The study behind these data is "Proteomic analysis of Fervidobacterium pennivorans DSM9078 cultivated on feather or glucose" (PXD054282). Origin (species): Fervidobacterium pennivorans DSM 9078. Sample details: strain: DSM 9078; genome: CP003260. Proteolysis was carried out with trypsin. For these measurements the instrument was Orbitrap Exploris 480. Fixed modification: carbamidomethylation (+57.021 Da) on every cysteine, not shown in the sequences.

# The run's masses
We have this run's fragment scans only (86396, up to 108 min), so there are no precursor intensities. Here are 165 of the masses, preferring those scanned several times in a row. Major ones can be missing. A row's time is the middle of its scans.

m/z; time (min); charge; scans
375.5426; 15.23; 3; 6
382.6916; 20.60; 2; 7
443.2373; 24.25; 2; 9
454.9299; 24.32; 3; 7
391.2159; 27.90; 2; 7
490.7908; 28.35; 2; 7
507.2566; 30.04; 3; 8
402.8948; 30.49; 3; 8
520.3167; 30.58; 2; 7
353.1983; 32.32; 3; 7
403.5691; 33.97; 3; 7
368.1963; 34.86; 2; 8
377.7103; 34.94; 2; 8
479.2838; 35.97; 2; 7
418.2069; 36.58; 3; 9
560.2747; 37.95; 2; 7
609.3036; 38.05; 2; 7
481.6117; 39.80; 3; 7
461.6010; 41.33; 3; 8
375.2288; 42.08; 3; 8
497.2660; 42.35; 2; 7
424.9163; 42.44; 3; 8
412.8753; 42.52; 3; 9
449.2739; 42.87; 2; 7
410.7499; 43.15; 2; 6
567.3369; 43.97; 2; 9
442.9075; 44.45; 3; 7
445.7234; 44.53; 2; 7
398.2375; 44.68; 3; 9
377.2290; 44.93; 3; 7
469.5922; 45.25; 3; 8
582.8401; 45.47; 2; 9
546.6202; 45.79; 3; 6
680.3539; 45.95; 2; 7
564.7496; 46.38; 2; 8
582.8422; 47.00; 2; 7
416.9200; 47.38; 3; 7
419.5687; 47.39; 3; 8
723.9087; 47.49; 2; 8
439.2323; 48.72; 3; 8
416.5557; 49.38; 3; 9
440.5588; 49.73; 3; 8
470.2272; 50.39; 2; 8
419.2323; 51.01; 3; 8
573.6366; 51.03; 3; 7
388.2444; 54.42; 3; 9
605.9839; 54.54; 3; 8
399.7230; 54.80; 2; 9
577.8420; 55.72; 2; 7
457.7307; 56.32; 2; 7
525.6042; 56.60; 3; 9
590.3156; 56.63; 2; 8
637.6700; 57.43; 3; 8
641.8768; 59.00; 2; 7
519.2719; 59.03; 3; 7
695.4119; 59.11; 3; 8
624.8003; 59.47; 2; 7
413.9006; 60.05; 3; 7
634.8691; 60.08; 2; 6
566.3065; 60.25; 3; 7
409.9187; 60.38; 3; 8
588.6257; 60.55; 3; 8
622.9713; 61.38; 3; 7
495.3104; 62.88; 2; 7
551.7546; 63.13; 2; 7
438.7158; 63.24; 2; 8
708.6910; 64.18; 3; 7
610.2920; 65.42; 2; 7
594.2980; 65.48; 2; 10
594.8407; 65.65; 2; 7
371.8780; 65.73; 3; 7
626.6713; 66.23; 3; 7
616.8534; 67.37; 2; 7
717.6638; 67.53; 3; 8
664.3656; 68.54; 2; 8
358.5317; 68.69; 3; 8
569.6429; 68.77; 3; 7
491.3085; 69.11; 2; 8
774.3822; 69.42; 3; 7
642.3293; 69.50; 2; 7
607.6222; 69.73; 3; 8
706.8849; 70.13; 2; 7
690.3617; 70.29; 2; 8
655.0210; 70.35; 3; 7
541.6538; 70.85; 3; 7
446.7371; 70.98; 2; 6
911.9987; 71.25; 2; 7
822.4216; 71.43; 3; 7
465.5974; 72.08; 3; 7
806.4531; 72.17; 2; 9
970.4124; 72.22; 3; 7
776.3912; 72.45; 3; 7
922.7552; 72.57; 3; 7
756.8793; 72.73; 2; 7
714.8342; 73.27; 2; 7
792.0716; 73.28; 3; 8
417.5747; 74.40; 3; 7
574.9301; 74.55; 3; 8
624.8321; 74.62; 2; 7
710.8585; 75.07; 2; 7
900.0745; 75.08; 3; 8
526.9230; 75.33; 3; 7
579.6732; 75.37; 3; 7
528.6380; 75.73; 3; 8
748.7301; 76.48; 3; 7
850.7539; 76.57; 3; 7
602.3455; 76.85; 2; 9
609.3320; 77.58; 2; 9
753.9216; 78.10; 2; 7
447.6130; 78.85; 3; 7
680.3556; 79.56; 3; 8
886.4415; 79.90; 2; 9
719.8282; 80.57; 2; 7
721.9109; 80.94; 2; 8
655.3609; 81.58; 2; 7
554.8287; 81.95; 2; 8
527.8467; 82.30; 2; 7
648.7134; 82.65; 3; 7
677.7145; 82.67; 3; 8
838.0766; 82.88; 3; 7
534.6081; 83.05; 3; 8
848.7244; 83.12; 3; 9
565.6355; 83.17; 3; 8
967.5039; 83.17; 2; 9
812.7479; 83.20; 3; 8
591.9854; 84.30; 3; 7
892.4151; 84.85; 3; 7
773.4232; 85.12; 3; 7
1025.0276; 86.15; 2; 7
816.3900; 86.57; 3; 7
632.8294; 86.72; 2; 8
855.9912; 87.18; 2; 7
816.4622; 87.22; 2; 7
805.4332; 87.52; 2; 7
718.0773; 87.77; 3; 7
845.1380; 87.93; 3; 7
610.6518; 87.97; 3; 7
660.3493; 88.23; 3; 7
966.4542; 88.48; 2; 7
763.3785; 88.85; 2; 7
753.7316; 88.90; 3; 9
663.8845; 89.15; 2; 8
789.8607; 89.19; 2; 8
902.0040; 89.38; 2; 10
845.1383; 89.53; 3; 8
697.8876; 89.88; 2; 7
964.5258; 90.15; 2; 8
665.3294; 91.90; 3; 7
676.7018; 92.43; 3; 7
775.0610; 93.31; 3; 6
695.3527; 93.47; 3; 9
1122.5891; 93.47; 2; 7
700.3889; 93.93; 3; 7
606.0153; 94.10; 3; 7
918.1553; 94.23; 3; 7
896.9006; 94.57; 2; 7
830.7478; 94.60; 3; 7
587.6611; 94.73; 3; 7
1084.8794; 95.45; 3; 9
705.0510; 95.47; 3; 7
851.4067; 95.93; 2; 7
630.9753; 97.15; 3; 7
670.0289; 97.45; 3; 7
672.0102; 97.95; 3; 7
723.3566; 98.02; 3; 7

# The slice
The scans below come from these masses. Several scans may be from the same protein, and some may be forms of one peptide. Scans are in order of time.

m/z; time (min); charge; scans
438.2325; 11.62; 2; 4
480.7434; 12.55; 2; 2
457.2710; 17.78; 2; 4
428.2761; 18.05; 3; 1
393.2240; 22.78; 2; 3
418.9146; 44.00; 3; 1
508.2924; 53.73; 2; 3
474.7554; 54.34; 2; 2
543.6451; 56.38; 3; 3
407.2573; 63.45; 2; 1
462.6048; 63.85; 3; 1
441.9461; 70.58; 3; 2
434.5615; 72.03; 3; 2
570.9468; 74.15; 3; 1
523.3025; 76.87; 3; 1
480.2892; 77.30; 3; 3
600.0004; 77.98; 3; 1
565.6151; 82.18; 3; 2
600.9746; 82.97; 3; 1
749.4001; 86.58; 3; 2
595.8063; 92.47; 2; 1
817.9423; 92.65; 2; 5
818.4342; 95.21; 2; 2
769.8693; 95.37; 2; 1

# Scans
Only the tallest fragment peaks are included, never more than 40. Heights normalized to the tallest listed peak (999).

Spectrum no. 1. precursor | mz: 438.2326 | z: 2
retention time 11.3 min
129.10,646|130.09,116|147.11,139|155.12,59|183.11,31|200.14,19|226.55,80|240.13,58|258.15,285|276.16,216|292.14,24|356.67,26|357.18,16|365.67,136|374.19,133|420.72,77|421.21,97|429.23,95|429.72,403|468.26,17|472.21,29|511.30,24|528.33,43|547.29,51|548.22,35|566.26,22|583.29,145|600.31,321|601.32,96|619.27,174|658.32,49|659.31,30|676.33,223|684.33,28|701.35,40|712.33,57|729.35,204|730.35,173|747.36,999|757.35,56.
Best match: KAERDEK [0.99]
Interpreted peaks:
mz,ion
129.10,y1-H2O
130.09,y1-NH3
147.11,y1
183.11,b2-NH3
200.14,b2
258.15,y2-H2O
276.16,y2
356.67,b6-NH3²⁺
365.67,y6-NH3²⁺
374.19,y6²⁺
429.23,precursor-H2O²⁺
429.72,precursor-NH3²⁺
468.26,b4-NH3
472.21,internal AERD
547.29,y4
583.29,b5-NH3
600.31,b5
658.32,y5-H2O
676.33,y5
712.33,b6-NH3
729.35,b6
730.35,y6-NH3
747.36,y6

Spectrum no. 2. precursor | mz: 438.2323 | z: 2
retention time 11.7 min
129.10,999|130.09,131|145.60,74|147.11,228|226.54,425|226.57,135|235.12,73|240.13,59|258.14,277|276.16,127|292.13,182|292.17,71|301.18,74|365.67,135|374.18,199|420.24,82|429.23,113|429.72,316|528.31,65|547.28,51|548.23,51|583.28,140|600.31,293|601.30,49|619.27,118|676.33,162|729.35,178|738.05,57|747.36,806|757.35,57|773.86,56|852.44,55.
The same precursor as scan 1 and at about the same time. Recurring here: scan 1's b5, b6, y1, y2, y4, y5, y6 and y6²⁺.
Best match: KAERDEK [0.99]
Interpreted peaks:
mz,ion
129.10,y1-H2O
130.09,y1-NH3
147.11,y1
258.14,y2-H2O
276.16,y2
301.18,a3
365.67,y6-NH3²⁺
374.18,y6²⁺
429.23,precursor-H2O²⁺
429.72,precursor-NH3²⁺
547.28,y4
583.28,b5-NH3
600.31,b5
676.33,y5
729.35,b6
747.36,y6

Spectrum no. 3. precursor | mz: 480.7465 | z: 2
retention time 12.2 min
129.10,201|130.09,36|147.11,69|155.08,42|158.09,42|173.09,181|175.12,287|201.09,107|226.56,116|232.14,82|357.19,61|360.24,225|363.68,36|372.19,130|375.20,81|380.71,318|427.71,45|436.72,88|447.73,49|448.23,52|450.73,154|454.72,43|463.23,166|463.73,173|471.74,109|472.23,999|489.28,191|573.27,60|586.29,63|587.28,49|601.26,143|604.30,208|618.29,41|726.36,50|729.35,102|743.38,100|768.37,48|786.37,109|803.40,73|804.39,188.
Best match: AERDEKGR [0.99]
Interpreted peaks:
mz,ion
158.09,y1-NH3
173.09,a2
175.12,y1
201.09,b2
232.14,y2
357.19,b3
360.24,y3
372.19,y6-NH3²⁺
380.71,y6²⁺
436.72,y7-NH3²⁺
471.74,precursor-H2O²⁺
472.23,precursor-NH3²⁺
489.28,y4
573.27,a5
586.29,y5-H2O
587.28,y5-NH3
601.26,b5
604.30,y5
729.35,b6
743.38,y6-NH3
768.37,b7-H2O
786.37,b7

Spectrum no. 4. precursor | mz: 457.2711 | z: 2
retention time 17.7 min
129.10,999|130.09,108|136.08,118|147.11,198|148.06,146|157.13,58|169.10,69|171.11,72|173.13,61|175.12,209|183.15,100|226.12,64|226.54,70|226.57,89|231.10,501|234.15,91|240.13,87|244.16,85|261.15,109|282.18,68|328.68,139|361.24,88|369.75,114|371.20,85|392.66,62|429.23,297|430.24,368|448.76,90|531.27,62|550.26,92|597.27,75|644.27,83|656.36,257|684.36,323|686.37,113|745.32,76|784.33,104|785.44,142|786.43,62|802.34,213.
Best match: KVEKPALE [0.85]
Interpreted peaks:
mz,ion
148.06,y1
261.15,y2
429.23,y4
448.76,precursor-NH3²⁺
686.37,y6
785.44,y7

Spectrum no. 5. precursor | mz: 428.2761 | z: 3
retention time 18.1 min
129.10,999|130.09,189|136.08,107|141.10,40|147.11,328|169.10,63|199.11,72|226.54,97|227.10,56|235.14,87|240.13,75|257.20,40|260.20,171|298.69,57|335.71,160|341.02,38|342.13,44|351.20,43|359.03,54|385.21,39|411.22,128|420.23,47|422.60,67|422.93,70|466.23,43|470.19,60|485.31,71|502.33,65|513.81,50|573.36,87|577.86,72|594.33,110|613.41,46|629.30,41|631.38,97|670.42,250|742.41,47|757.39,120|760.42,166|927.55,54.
Best match: KKVEKPALEIK [0.99]
Interpreted peaks:
mz,ion
129.10,b2²⁺
130.09,y1-NH3
141.10,internal PA-CO
147.11,y1
169.10,internal PA
257.20,b2
260.20,y2
298.69,b5-NH3²⁺
335.71,y6²⁺
411.22,internal PALE
422.60,precursor-NH3³⁺
422.93,precursor-NH3³⁺ 13C
485.31,b4
502.33,y4
513.81,y9²⁺
573.36,y5
577.86,y10²⁺
613.41,b5
670.42,y6
927.55,y8

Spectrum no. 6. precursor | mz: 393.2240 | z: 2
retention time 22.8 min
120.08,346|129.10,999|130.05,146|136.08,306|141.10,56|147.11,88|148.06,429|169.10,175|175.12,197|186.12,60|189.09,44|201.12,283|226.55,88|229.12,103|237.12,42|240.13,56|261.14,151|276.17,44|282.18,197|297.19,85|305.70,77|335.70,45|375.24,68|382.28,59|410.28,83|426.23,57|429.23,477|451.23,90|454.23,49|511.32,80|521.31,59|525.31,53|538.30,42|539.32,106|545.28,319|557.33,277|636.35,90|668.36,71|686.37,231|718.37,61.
Relative to scan 4, this peptide measures about 128.09 Da lighter. Shared peaks include that scan's y1, y2, y4 and y6.
Best match: VEKPALE [0.99]
Interpreted peaks:
mz,ion
130.05,y1-H2O
148.06,y1
201.12,a2
229.12,b2
261.14,y2
282.18,internal PAL
297.19,internal KPA
410.28,internal KPAL
426.23,internal EKPA
429.23,y4
525.31,b5
539.32,y5-H2O
557.33,y5
668.36,y6-H2O
686.37,y6

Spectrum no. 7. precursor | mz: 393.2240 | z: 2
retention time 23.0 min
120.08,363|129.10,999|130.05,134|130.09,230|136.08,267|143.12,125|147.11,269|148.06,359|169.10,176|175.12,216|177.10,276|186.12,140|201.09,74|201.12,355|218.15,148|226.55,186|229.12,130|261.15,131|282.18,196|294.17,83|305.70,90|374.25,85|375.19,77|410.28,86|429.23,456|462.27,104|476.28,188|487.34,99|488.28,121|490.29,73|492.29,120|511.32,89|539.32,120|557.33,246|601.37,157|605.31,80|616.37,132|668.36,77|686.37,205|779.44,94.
Same precursor as scan 6 and at about the same time. The peaks in common include scan 6's b2, y1, y2, y4, y5 and y6.
Best match: VEKPALE [0.99]
Interpreted peaks:
mz,ion
130.05,y1-H2O
148.06,y1
201.12,a2
229.12,b2
261.15,y2
282.18,internal PAL
410.28,internal KPAL
429.23,y4
539.32,y5-H2O
557.33,y5
668.36,y6-H2O
686.37,y6

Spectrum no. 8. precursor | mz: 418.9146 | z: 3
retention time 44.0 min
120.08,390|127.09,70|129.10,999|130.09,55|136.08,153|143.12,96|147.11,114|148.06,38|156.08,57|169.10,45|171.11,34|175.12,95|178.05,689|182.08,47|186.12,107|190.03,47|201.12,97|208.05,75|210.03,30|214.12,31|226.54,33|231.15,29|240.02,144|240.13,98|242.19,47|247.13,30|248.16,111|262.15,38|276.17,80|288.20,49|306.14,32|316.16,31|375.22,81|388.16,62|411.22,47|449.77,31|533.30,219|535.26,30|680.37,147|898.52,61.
Best match: VEKPALEIKVE [0.90]
Interpreted peaks:
mz,ion
148.06,y1
201.12,a2
247.13,y2
375.22,y3
449.77,y8²⁺
898.52,y8

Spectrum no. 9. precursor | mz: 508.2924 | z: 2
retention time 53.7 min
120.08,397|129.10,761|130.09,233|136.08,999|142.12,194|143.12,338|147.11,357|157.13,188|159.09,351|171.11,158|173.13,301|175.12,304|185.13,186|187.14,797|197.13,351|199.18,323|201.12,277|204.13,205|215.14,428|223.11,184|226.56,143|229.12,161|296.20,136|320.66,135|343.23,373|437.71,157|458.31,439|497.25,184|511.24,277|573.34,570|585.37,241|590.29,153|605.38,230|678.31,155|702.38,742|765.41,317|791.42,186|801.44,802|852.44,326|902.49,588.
Best match: ITVEDGILR [0.75]; or ITVEDGIIR [0.25]
Mass alone cannot separate the I and L versions.
Interpreted peaks for the leading candidate:
mz,ion
175.12,y1
187.14,a2
197.13,b2-H2O
215.14,b2
296.20,b3-H2O
458.31,y4
573.34,y5
702.38,y6
801.44,y7
902.49,y8

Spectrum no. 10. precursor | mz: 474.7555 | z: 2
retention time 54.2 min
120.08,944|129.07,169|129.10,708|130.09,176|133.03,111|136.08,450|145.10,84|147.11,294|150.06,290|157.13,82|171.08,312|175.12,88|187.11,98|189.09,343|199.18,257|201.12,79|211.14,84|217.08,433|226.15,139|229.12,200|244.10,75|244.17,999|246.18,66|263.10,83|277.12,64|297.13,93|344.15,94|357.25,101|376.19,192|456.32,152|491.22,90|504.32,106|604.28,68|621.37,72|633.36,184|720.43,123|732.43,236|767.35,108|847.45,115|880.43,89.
Best match: TDVEFLPK [0.99]
Interpreted peaks:
mz,ion
120.08,immonium F
129.10,y1-H2O
130.09,y1-NH3
147.11,y1
189.09,a2
201.12,internal VE-CO
211.14,internal LP
217.08,b2
226.15,y2-H2O
229.12,internal VE
244.17,y2
277.12,internal EF
344.15,internal DVE
357.25,y3
376.19,internal VEF
491.22,internal DVEF
504.32,y4
633.36,y5
732.43,y6
847.45,y7

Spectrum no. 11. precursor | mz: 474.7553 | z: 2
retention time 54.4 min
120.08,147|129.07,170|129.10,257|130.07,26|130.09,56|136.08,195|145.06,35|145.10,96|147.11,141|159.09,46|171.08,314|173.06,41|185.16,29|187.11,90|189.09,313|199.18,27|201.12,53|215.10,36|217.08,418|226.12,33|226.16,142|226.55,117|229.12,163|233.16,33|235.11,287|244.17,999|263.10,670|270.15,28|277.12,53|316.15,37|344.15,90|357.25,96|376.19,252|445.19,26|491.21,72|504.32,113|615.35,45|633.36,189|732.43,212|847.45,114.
The same precursor as scan 10 and at about the same time. Shared peaks include scan 10's b2, y1, y2, y3, y4, y5, y6 and y7.
Best match: TDVEFLPK [0.99]
Interpreted peaks:
mz,ion
120.08,immonium F
129.10,y1-H2O
130.09,y1-NH3
147.11,y1
187.11,internal DV-CO
189.09,a2
201.12,internal VE-CO
215.10,internal DV
217.08,b2
226.16,y2-H2O
229.12,internal VE
244.17,y2
277.12,internal EF
316.15,b3
344.15,internal DVE
357.25,y3
376.19,internal VEF
445.19,b4
491.21,internal DVEF
504.32,y4
615.35,y5-H2O
633.36,y5
732.43,y6
847.45,y7

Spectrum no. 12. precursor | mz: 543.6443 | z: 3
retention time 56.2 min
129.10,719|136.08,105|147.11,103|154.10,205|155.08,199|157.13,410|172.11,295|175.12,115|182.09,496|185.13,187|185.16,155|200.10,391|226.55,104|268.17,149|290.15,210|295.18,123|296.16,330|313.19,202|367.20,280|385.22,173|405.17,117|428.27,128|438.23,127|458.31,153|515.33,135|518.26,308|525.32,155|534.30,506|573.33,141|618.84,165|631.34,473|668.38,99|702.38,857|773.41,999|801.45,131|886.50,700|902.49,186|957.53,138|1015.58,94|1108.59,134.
Best match: KDELKITVEDGILR [0.75]; or KDELKITVEDGIIR [0.25]
Mass alone cannot separate the I and L versions.
Interpreted peaks for the leading candidate:
mz,ion
175.12,y1
458.31,y4
573.33,y5
702.38,y6
801.45,y7
902.49,y8
1015.58,y9

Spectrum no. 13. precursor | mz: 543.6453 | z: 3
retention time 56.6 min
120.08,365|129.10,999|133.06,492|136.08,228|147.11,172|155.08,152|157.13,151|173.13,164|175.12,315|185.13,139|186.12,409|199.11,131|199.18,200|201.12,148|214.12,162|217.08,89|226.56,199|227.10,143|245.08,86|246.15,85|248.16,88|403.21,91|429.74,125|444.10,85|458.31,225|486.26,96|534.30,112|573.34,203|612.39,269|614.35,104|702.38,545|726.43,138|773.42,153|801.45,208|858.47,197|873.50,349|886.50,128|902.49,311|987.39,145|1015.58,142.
Best match: KDELKITVEDGILR [0.75]; or KDELKITVEDGIIR [0.25]
Mass alone cannot separate the I and L versions.
Interpreted peaks for the leading candidate:
mz,ion
175.12,y1
227.10,b2-NH3
458.31,y4
486.26,b4
573.34,y5
614.35,b5
702.38,y6
801.45,y7
902.49,y8
1015.58,y9

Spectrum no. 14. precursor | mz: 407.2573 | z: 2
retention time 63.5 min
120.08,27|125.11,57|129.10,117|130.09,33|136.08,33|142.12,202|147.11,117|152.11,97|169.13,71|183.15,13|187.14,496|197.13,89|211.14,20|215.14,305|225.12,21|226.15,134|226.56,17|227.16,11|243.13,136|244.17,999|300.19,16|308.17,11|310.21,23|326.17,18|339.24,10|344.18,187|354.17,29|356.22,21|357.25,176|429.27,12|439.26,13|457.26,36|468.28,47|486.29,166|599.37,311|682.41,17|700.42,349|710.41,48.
Best match: LTIELPK [0.80]; or LTIEIPK [0.15]
Mass alone cannot separate the I and L versions.
Interpreted peaks for the leading candidate:
mz,ion
129.10,y1-H2O
130.09,y1-NH3
147.11,y1
183.15,internal LP-CO
187.14,a2
197.13,b2-H2O
211.14,internal LP
215.14,b2
225.12,internal IE-H2O
226.15,y2-H2O
243.13,internal IE
244.17,y2
300.19,y5²⁺
310.21,b3-H2O
326.17,internal TIE-H2O
339.24,y3-H2O
344.18,internal TIE
356.22,internal IEL
357.25,y3
429.27,a4
457.26,b4
468.28,y4-H2O
486.29,y4
599.37,y5
682.41,y6-H2O
700.42,y6

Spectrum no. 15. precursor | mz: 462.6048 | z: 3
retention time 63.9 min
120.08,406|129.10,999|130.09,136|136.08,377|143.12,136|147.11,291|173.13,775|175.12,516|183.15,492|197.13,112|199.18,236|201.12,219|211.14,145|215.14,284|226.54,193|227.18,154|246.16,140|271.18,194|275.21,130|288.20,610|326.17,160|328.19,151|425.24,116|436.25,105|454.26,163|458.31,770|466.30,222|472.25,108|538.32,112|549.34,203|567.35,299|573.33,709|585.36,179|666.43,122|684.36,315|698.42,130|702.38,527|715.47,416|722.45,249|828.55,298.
Best match: ELKITVEDGILR [0.98]
Interpreted peaks:
mz,ion
175.12,y1
215.14,a2
271.18,y2-NH3
288.20,y2
458.31,y4
466.30,b4-H2O
567.35,b5-H2O
573.33,y5
585.36,b5
684.36,y6-H2O
702.38,y6

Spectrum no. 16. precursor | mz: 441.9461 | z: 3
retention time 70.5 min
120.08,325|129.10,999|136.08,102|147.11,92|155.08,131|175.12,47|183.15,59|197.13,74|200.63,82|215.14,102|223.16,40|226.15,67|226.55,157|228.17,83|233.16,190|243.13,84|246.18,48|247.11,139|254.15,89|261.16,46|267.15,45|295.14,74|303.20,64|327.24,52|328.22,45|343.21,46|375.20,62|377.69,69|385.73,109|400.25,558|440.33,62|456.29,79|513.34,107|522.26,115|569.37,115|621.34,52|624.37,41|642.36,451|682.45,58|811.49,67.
Best match: KVVLELEIPGVK [0.99]
Interpreted peaks:
mz,ion
129.10,y1-H2O
147.11,y1
200.63,y4²⁺
228.17,b2
246.18,y2
254.15,internal PGV
303.20,y3
327.24,b3
400.25,y4
440.33,b4
513.34,y5
569.37,b5
624.37,y6-H2O
682.45,b6
811.49,b7

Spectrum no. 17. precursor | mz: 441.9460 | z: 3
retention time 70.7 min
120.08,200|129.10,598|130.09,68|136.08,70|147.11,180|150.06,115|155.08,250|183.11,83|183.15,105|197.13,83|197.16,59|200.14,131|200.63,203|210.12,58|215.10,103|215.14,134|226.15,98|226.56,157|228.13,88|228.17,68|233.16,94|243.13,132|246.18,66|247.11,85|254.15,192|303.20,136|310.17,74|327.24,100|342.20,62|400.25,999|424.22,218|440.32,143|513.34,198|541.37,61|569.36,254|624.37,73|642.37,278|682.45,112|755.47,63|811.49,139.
Same precursor as scan 16 and at about the same time. Shared peaks include that scan's b6, b7, y1, y2, y3, y4, y4²⁺ and y5.
Best match: KVVLELEIPGVK [0.99]
Interpreted peaks:
mz,ion
129.10,y1-H2O
130.09,y1-NH3
147.11,y1
155.08,internal PG
200.63,y4²⁺
215.14,internal LE-CO
228.17,b2
243.13,internal LE
246.18,y2
254.15,internal PGV
303.20,y3
327.24,b3
342.20,internal VLE
400.25,y4
440.32,b4
513.34,y5
541.37,a5
569.36,b5
624.37,y6-H2O
682.45,b6
755.47,y7
811.49,b7

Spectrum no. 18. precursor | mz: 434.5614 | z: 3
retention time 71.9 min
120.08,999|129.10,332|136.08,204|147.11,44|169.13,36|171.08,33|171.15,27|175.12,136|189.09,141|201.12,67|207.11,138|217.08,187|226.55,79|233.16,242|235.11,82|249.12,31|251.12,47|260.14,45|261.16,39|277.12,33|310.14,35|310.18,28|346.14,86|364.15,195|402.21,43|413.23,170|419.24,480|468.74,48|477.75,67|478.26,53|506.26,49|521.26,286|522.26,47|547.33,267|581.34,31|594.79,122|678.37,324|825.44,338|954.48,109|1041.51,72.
Best match: LFSEFMKPFR [0.99]
Interpreted peaks:
mz,ion
120.08,immonium F
175.12,y1
207.11,internal FS-CO
233.16,a2
235.11,internal FS
249.12,internal EF-CO
260.14,internal MK
261.16,b2
277.12,internal EF
346.14,internal FSE-H2O
364.15,internal FSE
402.21,y3-NH3
413.23,y6²⁺
419.24,y3
468.74,y7-H2O²⁺
477.75,y7²⁺
521.26,y8²⁺
547.33,y4
594.79,y9²⁺
678.37,y5
825.44,y6
954.48,y7
1041.51,y8

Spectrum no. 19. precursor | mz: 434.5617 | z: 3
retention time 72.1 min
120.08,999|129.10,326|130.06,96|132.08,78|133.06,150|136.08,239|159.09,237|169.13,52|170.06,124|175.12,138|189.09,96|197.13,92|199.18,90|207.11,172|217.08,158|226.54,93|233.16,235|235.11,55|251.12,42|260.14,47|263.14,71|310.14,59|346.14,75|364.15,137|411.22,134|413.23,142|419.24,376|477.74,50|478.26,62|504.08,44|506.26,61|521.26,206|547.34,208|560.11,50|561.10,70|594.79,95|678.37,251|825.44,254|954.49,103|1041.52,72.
Same precursor as scan 18 and at about the same time. Recurring here: that scan's y5, y6, y6²⁺, y7, y7²⁺, y8, y8²⁺ and y9²⁺.
Best match: LFSEFMKPFR [0.99]
Interpreted peaks:
mz,ion
120.08,immonium F
175.12,y1
207.11,internal FS-CO
233.16,a2
235.11,internal FS
260.14,internal MK
346.14,internal FSE-H2O
364.15,internal FSE
413.23,y6²⁺
419.24,y3
477.74,y7²⁺
521.26,y8²⁺
547.34,y4
594.79,y9²⁺
678.37,y5
825.44,y6
954.49,y7
1041.52,y8

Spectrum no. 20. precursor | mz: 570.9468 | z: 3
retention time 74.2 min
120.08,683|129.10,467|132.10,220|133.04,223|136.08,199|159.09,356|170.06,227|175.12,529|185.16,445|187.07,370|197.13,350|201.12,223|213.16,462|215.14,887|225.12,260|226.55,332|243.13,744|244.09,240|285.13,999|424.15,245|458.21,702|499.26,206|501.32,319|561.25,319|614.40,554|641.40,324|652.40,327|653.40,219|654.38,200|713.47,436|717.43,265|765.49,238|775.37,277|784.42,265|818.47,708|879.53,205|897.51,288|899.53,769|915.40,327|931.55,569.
Best match: RNDLFEPFM(+15.99)ELQR [0.90]
Interpreted peaks:
mz,ion
120.08,immonium F
175.12,y1
499.26,b4
775.37,b6

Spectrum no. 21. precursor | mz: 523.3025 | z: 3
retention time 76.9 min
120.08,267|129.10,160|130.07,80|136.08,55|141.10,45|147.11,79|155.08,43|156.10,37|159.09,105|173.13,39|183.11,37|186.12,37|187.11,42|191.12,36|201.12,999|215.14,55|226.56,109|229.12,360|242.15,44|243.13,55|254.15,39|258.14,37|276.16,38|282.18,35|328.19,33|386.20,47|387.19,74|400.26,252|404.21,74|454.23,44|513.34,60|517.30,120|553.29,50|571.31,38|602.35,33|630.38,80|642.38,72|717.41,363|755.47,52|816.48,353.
Compared with scan 16, the neutral mass is about 244.07 Da heavier. Recurring here: that scan's y1, y4 and y5. Moved by the same mass: that scan's b3 to 571.31 (b5 here).
Best match: EDKVVLELEIPGVK [0.90]
Interpreted peaks:
mz,ion
129.10,y1-H2O
147.11,y1
400.26,y4
454.23,b4-H2O
513.34,y5
517.30,precursor-H2O³⁺
553.29,b5-H2O
571.31,b5
642.38,y6
755.47,y7

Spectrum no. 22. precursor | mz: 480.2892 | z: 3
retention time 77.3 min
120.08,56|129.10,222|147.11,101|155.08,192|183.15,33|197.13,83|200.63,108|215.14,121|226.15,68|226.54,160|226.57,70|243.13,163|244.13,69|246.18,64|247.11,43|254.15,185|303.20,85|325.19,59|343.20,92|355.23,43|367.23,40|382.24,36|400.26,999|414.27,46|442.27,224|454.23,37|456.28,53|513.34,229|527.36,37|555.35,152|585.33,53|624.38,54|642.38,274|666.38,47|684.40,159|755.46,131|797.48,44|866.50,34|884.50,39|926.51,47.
Relative to scan 16, this peptide measures about 115.03 Da heavier. The peaks in common include scan 16's y1, y2, y3, y4, y4²⁺ and y5. Moved by the same mass: scan 16's b2 to 343.20 (b3 here), b3 to 442.27 (b4 here), b4 to 555.35 (b5 here), b5 to 684.40 (b6 here), b6 to 797.48 (b7 here).
Best match: DKVVLELEIPGVK [0.99]
Interpreted peaks:
mz,ion
129.10,y1-H2O
147.11,y1
155.08,internal PG
200.63,y4²⁺
215.14,internal LE-CO
243.13,internal LE
244.13,b2
246.18,y2
254.15,internal PGV
303.20,y3
325.19,b3-H2O
343.20,b3
367.23,internal IPGV
382.24,y4-H2O
400.26,y4
414.27,a4
442.27,b4
513.34,y5
527.36,a5
555.35,b5
624.38,y6-H2O
642.38,y6
666.38,b6-H2O
684.40,b6
755.46,y7
797.48,b7
866.50,y8-H2O
884.50,y8
926.51,b8

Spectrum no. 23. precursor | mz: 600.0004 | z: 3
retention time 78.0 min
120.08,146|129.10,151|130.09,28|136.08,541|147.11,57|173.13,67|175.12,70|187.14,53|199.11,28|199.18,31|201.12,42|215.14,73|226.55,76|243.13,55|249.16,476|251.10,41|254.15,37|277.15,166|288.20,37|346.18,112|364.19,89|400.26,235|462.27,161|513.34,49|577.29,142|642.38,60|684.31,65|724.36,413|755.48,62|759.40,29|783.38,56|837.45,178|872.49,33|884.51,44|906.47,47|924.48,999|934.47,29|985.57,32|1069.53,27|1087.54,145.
Compared with scan 21, this peptide measures about 230.09 Da heavier. Shared peaks include that scan's y1, y4, y5, y6 and y7.
Best match: ETEDKVVLELEIPGVK [0.90]
Interpreted peaks:
mz,ion
129.10,y1-H2O
130.09,y1-NH3
147.11,y1
400.26,y4
513.34,y5
642.38,y6
684.31,b6-H2O
755.48,y7
783.38,b7-H2O
884.51,y8

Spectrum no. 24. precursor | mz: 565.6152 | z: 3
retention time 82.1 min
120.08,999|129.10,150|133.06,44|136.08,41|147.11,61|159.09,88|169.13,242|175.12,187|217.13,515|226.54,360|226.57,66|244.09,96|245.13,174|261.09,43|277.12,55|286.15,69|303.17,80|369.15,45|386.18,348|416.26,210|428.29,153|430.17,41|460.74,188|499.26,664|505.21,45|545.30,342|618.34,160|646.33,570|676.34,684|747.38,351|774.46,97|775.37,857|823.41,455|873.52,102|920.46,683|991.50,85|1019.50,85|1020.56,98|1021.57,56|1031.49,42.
Relative to scan 20, the neutral mass is about 15.99 Da lighter. The peaks in common include that scan's b4, b6 and y1.
Best match: RNDLFEPFMELQR [0.99]
Interpreted peaks:
mz,ion
120.08,immonium F
175.12,y1
217.13,internal PF-CO
245.13,internal PF
261.09,internal ME
277.12,internal FE
286.15,y2-NH3
303.17,y2
369.15,b3-NH3
386.18,b3
416.26,y3
460.74,y7²⁺
499.26,b4
505.21,internal EPFM
545.30,y4
618.34,a5
646.33,b5
676.34,y5
747.38,a6
775.37,b6
823.41,y6
920.46,y7
991.50,a8
1019.50,b8
1031.49,y8-H2O

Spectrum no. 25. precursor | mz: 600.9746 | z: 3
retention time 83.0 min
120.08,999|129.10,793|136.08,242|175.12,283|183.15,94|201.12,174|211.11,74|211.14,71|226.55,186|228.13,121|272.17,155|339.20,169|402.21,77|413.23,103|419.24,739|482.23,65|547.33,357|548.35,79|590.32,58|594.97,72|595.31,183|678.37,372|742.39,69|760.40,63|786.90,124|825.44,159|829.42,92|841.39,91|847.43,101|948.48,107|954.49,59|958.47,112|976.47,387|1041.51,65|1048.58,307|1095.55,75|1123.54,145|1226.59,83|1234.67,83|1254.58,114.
Relative to scan 19, this peptide measures about 499.24 Da heavier. Shared peaks include that scan's y1, y3, y4, y5, y6, y6²⁺, y7 and y8.
Best match: EVDRLFSEFMKPFR [0.99]
Interpreted peaks:
mz,ion
120.08,immonium F
175.12,y1
201.12,a2
211.11,b2-H2O
402.21,y3-NH3
413.23,y6²⁺
419.24,y3
482.23,b4-H2O
547.33,y4
594.97,precursor-H2O³⁺
678.37,y5
742.39,b6-H2O
760.40,b6
786.90,y12²⁺
825.44,y6
829.42,b7-H2O
847.43,b7
948.48,a8
954.49,y7
958.47,b8-H2O
976.47,b8
1041.51,y8
1095.55,a9
1123.54,b9
1226.59,a10
1254.58,b10

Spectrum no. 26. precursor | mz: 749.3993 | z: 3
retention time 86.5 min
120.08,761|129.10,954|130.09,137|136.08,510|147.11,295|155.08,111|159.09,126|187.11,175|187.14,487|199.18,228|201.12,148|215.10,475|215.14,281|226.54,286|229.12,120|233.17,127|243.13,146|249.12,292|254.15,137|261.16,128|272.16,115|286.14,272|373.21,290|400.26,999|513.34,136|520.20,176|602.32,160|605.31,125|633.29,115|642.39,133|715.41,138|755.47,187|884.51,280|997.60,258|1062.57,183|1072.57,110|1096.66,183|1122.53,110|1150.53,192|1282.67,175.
Against scan 23, this peptide measures about 448.20 Da heavier. The peaks in common include that scan's y1, y4, y5, y6, y7 and y8.
Best match: VDAYETEDKVVLELEIPGVK [0.99]
Interpreted peaks:
mz,ion
129.10,y1-H2O
130.09,y1-NH3
136.08,immonium Y
147.11,y1
155.08,internal PG
187.11,a2
215.10,b2
215.14,internal LE-CO
243.13,internal LE
254.15,internal PGV
286.14,b3
400.26,y4
513.34,y5
642.39,y6
755.47,y7
884.51,y8
997.60,y9
1096.66,y10
1122.53,a10
1150.53,b10

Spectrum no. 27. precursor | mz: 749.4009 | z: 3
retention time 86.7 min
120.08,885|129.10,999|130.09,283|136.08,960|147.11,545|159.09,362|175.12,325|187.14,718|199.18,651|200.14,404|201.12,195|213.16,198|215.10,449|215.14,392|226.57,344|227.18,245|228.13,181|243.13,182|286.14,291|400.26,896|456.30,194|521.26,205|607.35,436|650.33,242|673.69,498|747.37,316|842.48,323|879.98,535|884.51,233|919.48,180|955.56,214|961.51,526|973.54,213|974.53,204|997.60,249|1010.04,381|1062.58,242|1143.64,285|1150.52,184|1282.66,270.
The same precursor as scan 26 and at about the same time. Recurring here: that scan's b2, b3, b10, y1, y4, y8 and y9.
Best match: VDAYETEDKVVLELEIPGVK [0.90]
Interpreted peaks:
mz,ion
129.10,y1-H2O
130.09,y1-NH3
136.08,immonium Y
147.11,y1
215.10,b2
286.14,b3
400.26,y4
884.51,y8
997.60,y9
1150.52,b10

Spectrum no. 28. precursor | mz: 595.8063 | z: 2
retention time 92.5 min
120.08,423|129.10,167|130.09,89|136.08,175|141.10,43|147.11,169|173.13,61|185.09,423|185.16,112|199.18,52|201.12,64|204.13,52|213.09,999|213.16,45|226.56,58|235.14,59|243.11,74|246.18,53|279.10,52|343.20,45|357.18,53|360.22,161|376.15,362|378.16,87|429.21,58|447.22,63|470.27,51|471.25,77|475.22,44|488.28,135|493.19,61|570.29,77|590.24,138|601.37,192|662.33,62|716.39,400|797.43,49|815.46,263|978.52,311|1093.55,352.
Best match: PDYVDIQNVK [0.99]
Interpreted peaks:
mz,ion
129.10,y1-H2O
130.09,y1-NH3
136.08,immonium Y
147.11,y1
185.09,a2
213.09,b2
243.11,internal QN
246.18,y2
279.10,internal DY
343.20,y3-NH3
357.18,internal DIQ
360.22,y3
376.15,b3
378.16,internal DYV
447.22,a4
470.27,y4-H2O
471.25,y4-NH3
475.22,b4
488.28,y4
493.19,internal DYVD
590.24,b5
601.37,y5
716.39,y6
815.46,y7
978.52,y8
1093.55,y9

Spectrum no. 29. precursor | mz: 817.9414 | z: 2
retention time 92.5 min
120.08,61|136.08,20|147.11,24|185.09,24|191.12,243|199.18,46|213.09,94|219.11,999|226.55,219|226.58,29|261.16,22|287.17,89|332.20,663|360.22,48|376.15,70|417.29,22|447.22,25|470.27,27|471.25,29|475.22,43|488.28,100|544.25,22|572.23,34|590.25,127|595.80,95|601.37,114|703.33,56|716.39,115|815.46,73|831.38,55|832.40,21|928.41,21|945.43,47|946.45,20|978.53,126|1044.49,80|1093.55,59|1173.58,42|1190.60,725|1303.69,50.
Relative to scan 28, the neutral mass is about 444.27 Da heavier. Shared peaks include that scan's y1, y3, y4, y5, y6, y7, y8 and y9.
Best match: AFLLPDYVDIQNVK [0.99]
Interpreted peaks:
mz,ion
120.08,immonium F
136.08,immonium Y
147.11,y1
185.09,internal PD-CO
191.12,a2
213.09,internal PD
219.11,b2
261.16,internal FL
332.20,b3
360.22,y3
376.15,internal PDY
470.27,y4-H2O
471.25,y4-NH3
475.22,internal PDYV
488.28,y4
590.25,internal PDYVD
595.80,y10²⁺
601.37,y5
703.33,internal PDYVDI
716.39,y6
815.46,y7
978.53,y8
1093.55,y9
1173.58,y10-NH3
1190.60,y10
1303.69,y11

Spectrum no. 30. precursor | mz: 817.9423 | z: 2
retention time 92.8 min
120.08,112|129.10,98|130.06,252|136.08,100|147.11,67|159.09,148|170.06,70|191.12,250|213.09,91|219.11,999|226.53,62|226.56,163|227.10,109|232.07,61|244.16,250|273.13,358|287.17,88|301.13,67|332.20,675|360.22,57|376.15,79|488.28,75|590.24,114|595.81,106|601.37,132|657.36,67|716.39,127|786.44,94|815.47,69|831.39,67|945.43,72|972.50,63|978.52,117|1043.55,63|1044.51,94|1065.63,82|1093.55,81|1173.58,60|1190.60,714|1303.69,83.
Same precursor as scan 29 and at about the same time. Recurring here: scan 29's y5, y6, y7, y8, y9, y10, y10²⁺ and y11.
Best match: AFLLPDYVDIQNVK [0.99]
Interpreted peaks:
mz,ion
120.08,immonium F
129.10,y1-H2O
136.08,immonium Y
147.11,y1
191.12,a2
213.09,internal PD
219.11,b2
332.20,b3
360.22,y3
376.15,internal PDY
488.28,y4
590.24,internal PDYVD
595.81,y10²⁺
601.37,y5
657.36,b6
716.39,y6
815.47,y7
978.52,y8
1093.55,y9
1173.58,y10-NH3
1190.60,y10
1303.69,y11

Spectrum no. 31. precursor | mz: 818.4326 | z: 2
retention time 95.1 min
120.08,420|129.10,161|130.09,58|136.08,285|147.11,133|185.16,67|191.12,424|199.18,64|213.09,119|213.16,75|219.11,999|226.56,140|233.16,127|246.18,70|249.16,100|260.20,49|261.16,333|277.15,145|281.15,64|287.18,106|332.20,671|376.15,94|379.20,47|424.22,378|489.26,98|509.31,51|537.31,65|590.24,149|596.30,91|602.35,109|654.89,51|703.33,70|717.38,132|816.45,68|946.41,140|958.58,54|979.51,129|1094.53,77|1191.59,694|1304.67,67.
Compared with scan 30, this peptide measures about 0.98 Da heavier. Shared peaks include scan 30's b2, b3 and y1. Shifted by that mass: scan 30's y4 to 489.26, y5 to 602.35, y6 to 717.38, y7 to 816.45, y8 to 979.51.
Best match: AFLLPDYVDIQN(+0.98)VK [0.55]; or AFLLPDYVDIQ(+0.98)NVK [0.45]
Same sequence; the site is what is uncertain.
Interpreted peaks for the leading candidate:
mz,ion
120.08,immonium F
129.10,y1-H2O
130.09,y1-NH3
136.08,immonium Y
147.11,y1
191.12,a2
213.09,internal PD
219.11,b2
233.16,internal FL-CO
246.18,y2
261.16,internal FL
332.20,b3
376.15,internal PDY
489.26,y4
590.24,internal PDYVD
596.30,y10²⁺
602.35,y5
703.33,internal PDYVDI
717.38,y6
816.45,y7
979.51,y8
1094.53,y9
1191.59,y10
1304.67,y11

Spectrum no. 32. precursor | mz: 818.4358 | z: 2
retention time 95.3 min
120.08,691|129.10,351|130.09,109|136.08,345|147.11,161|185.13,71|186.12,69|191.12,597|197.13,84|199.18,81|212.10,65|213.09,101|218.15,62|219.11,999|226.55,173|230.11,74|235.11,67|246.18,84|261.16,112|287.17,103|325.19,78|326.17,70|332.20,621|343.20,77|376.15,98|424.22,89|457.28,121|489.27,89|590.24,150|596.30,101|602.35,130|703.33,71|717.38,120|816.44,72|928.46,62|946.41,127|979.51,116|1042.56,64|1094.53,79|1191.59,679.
Against scan 30, this peptide measures about 0.99 Da heavier. The peaks in common include that scan's b2, b3 and y1. Moved by the same mass: scan 30's y4 to 489.27, y5 to 602.35, y6 to 717.38, y7 to 816.44, y8 to 979.51.
Best match: AFLLPDYVDIQ(+0.98)NVK [0.55]; or AFLLPDYVDIQN(+0.98)VK [0.40]
Same sequence; the site is what is uncertain.
Interpreted peaks for the leading candidate:
mz,ion
120.08,immonium F
129.10,y1-H2O
130.09,y1-NH3
136.08,immonium Y
147.11,y1
191.12,a2
213.09,internal PD
219.11,b2
246.18,y2
261.16,internal FL
326.17,internal LPD
332.20,b3
343.20,y3-NH3
376.15,internal PDY
489.27,y4
590.24,internal PDYVD
596.30,y10²⁺
602.35,y5
703.33,internal PDYVDI
717.38,y6
816.44,y7
979.51,y8
1094.53,y9
1191.59,y10

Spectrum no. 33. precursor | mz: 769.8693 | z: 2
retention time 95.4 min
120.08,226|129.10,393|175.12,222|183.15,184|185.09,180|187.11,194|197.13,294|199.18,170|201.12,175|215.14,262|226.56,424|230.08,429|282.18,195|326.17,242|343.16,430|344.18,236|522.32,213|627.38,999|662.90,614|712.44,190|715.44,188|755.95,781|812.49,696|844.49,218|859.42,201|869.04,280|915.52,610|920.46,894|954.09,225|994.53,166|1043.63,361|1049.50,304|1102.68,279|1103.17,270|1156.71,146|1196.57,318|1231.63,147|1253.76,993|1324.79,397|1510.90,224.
Against scan 24, the neutral mass is about 156.10 Da lighter. The peaks in common include that scan's y1 and y7. Shifted by that mass: that scan's b3 to 230.08 (b2 here), b4 to 343.16 (b3 here).
Best match: NDLFEPFMELQR [0.90]
Interpreted peaks:
mz,ion
120.08,immonium F
175.12,y1
230.08,b2
343.16,b3
920.46,y7
1049.50,y8
1196.57,y9

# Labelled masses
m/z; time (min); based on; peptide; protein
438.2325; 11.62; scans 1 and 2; KAERDEK; Molecular chaperone (Small heat shock protein) (H9UAD8)
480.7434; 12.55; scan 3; AERDEKGR; Molecular chaperone (Small heat shock protein) (H9UAD8)
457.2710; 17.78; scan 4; KVEKPALE; Molecular chaperone (Small heat shock protein) (H9UAD8)
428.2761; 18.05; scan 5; KKVEKPALEIK; Molecular chaperone (Small heat shock protein) (H9UAD8)
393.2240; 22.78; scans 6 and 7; VEKPALE; Molecular chaperone (Small heat shock protein) (H9UAD8)
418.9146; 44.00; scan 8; VEKPALEIKVE; Molecular chaperone (Small heat shock protein) (H9UAD8)
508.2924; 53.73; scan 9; ITVEDGILR (I or L uncertain); Molecular chaperone (Small heat shock protein) (H9UAD8)
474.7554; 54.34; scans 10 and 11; TDVEFLPK; Molecular chaperone (Small heat shock protein) (H9UAD8)
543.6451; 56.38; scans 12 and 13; KDELKITVEDGILR (I or L uncertain); Molecular chaperone (Small heat shock protein) (H9UAD8)
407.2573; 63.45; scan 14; LTIELPK (I or L uncertain); Molecular chaperone (Small heat shock protein) (H9UAD8)
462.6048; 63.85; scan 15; ELKITVEDGILR; Molecular chaperone (Small heat shock protein) (H9UAD8)
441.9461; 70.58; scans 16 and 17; KVVLELEIPGVK; Molecular chaperone (Small heat shock protein) (H9UAD8)
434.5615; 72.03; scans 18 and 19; LFSEFMKPFR; Molecular chaperone (Small heat shock protein) (H9UAD8)
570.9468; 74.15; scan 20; RNDLFEPFM(+15.99)ELQR; Molecular chaperone (Small heat shock protein) (H9UAD8)
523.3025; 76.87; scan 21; EDKVVLELEIPGVK; Molecular chaperone (Small heat shock protein) (H9UAD8)
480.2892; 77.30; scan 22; DKVVLELEIPGVK; Molecular chaperone (Small heat shock protein) (H9UAD8)
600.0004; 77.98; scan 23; ETEDKVVLELEIPGVK; Molecular chaperone (Small heat shock protein) (H9UAD8)
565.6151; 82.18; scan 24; RNDLFEPFMELQR; Molecular chaperone (Small heat shock protein) (H9UAD8)
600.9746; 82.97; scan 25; EVDRLFSEFMKPFR; Molecular chaperone (Small heat shock protein) (H9UAD8)
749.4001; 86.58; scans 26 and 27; VDAYETEDKVVLELEIPGVK; Molecular chaperone (Small heat shock protein) (H9UAD8)
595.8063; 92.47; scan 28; PDYVDIQNVK; Molecular chaperone (Small heat shock protein) (H9UAD8)
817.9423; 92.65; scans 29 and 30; AFLLPDYVDIQNVK; Molecular chaperone (Small heat shock protein) (H9UAD8)
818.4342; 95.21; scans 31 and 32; AFLLPDYVDIQ(+0.98)NVK (site uncertain); Molecular chaperone (Small heat shock protein) (H9UAD8)
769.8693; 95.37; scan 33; NDLFEPFMELQR; Molecular chaperone (Small heat shock protein) (H9UAD8)

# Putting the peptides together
- Scans 1, 2, 3, 4, 5, 6, 7, 8, 9, 10, 11, 12, 13, 14, 15, 16, 17, 18, 19, 20, 21, 22, 23, 24, 25, 26, 27, 28, 29, 30, 31, 32 and 33: 22 peptides of Molecular chaperone (Small heat shock protein) (Ferpe_0340, H9UAD8). These scans cover residues 5-73, 79-87, 102-115 and 123-142 of its 142 residues.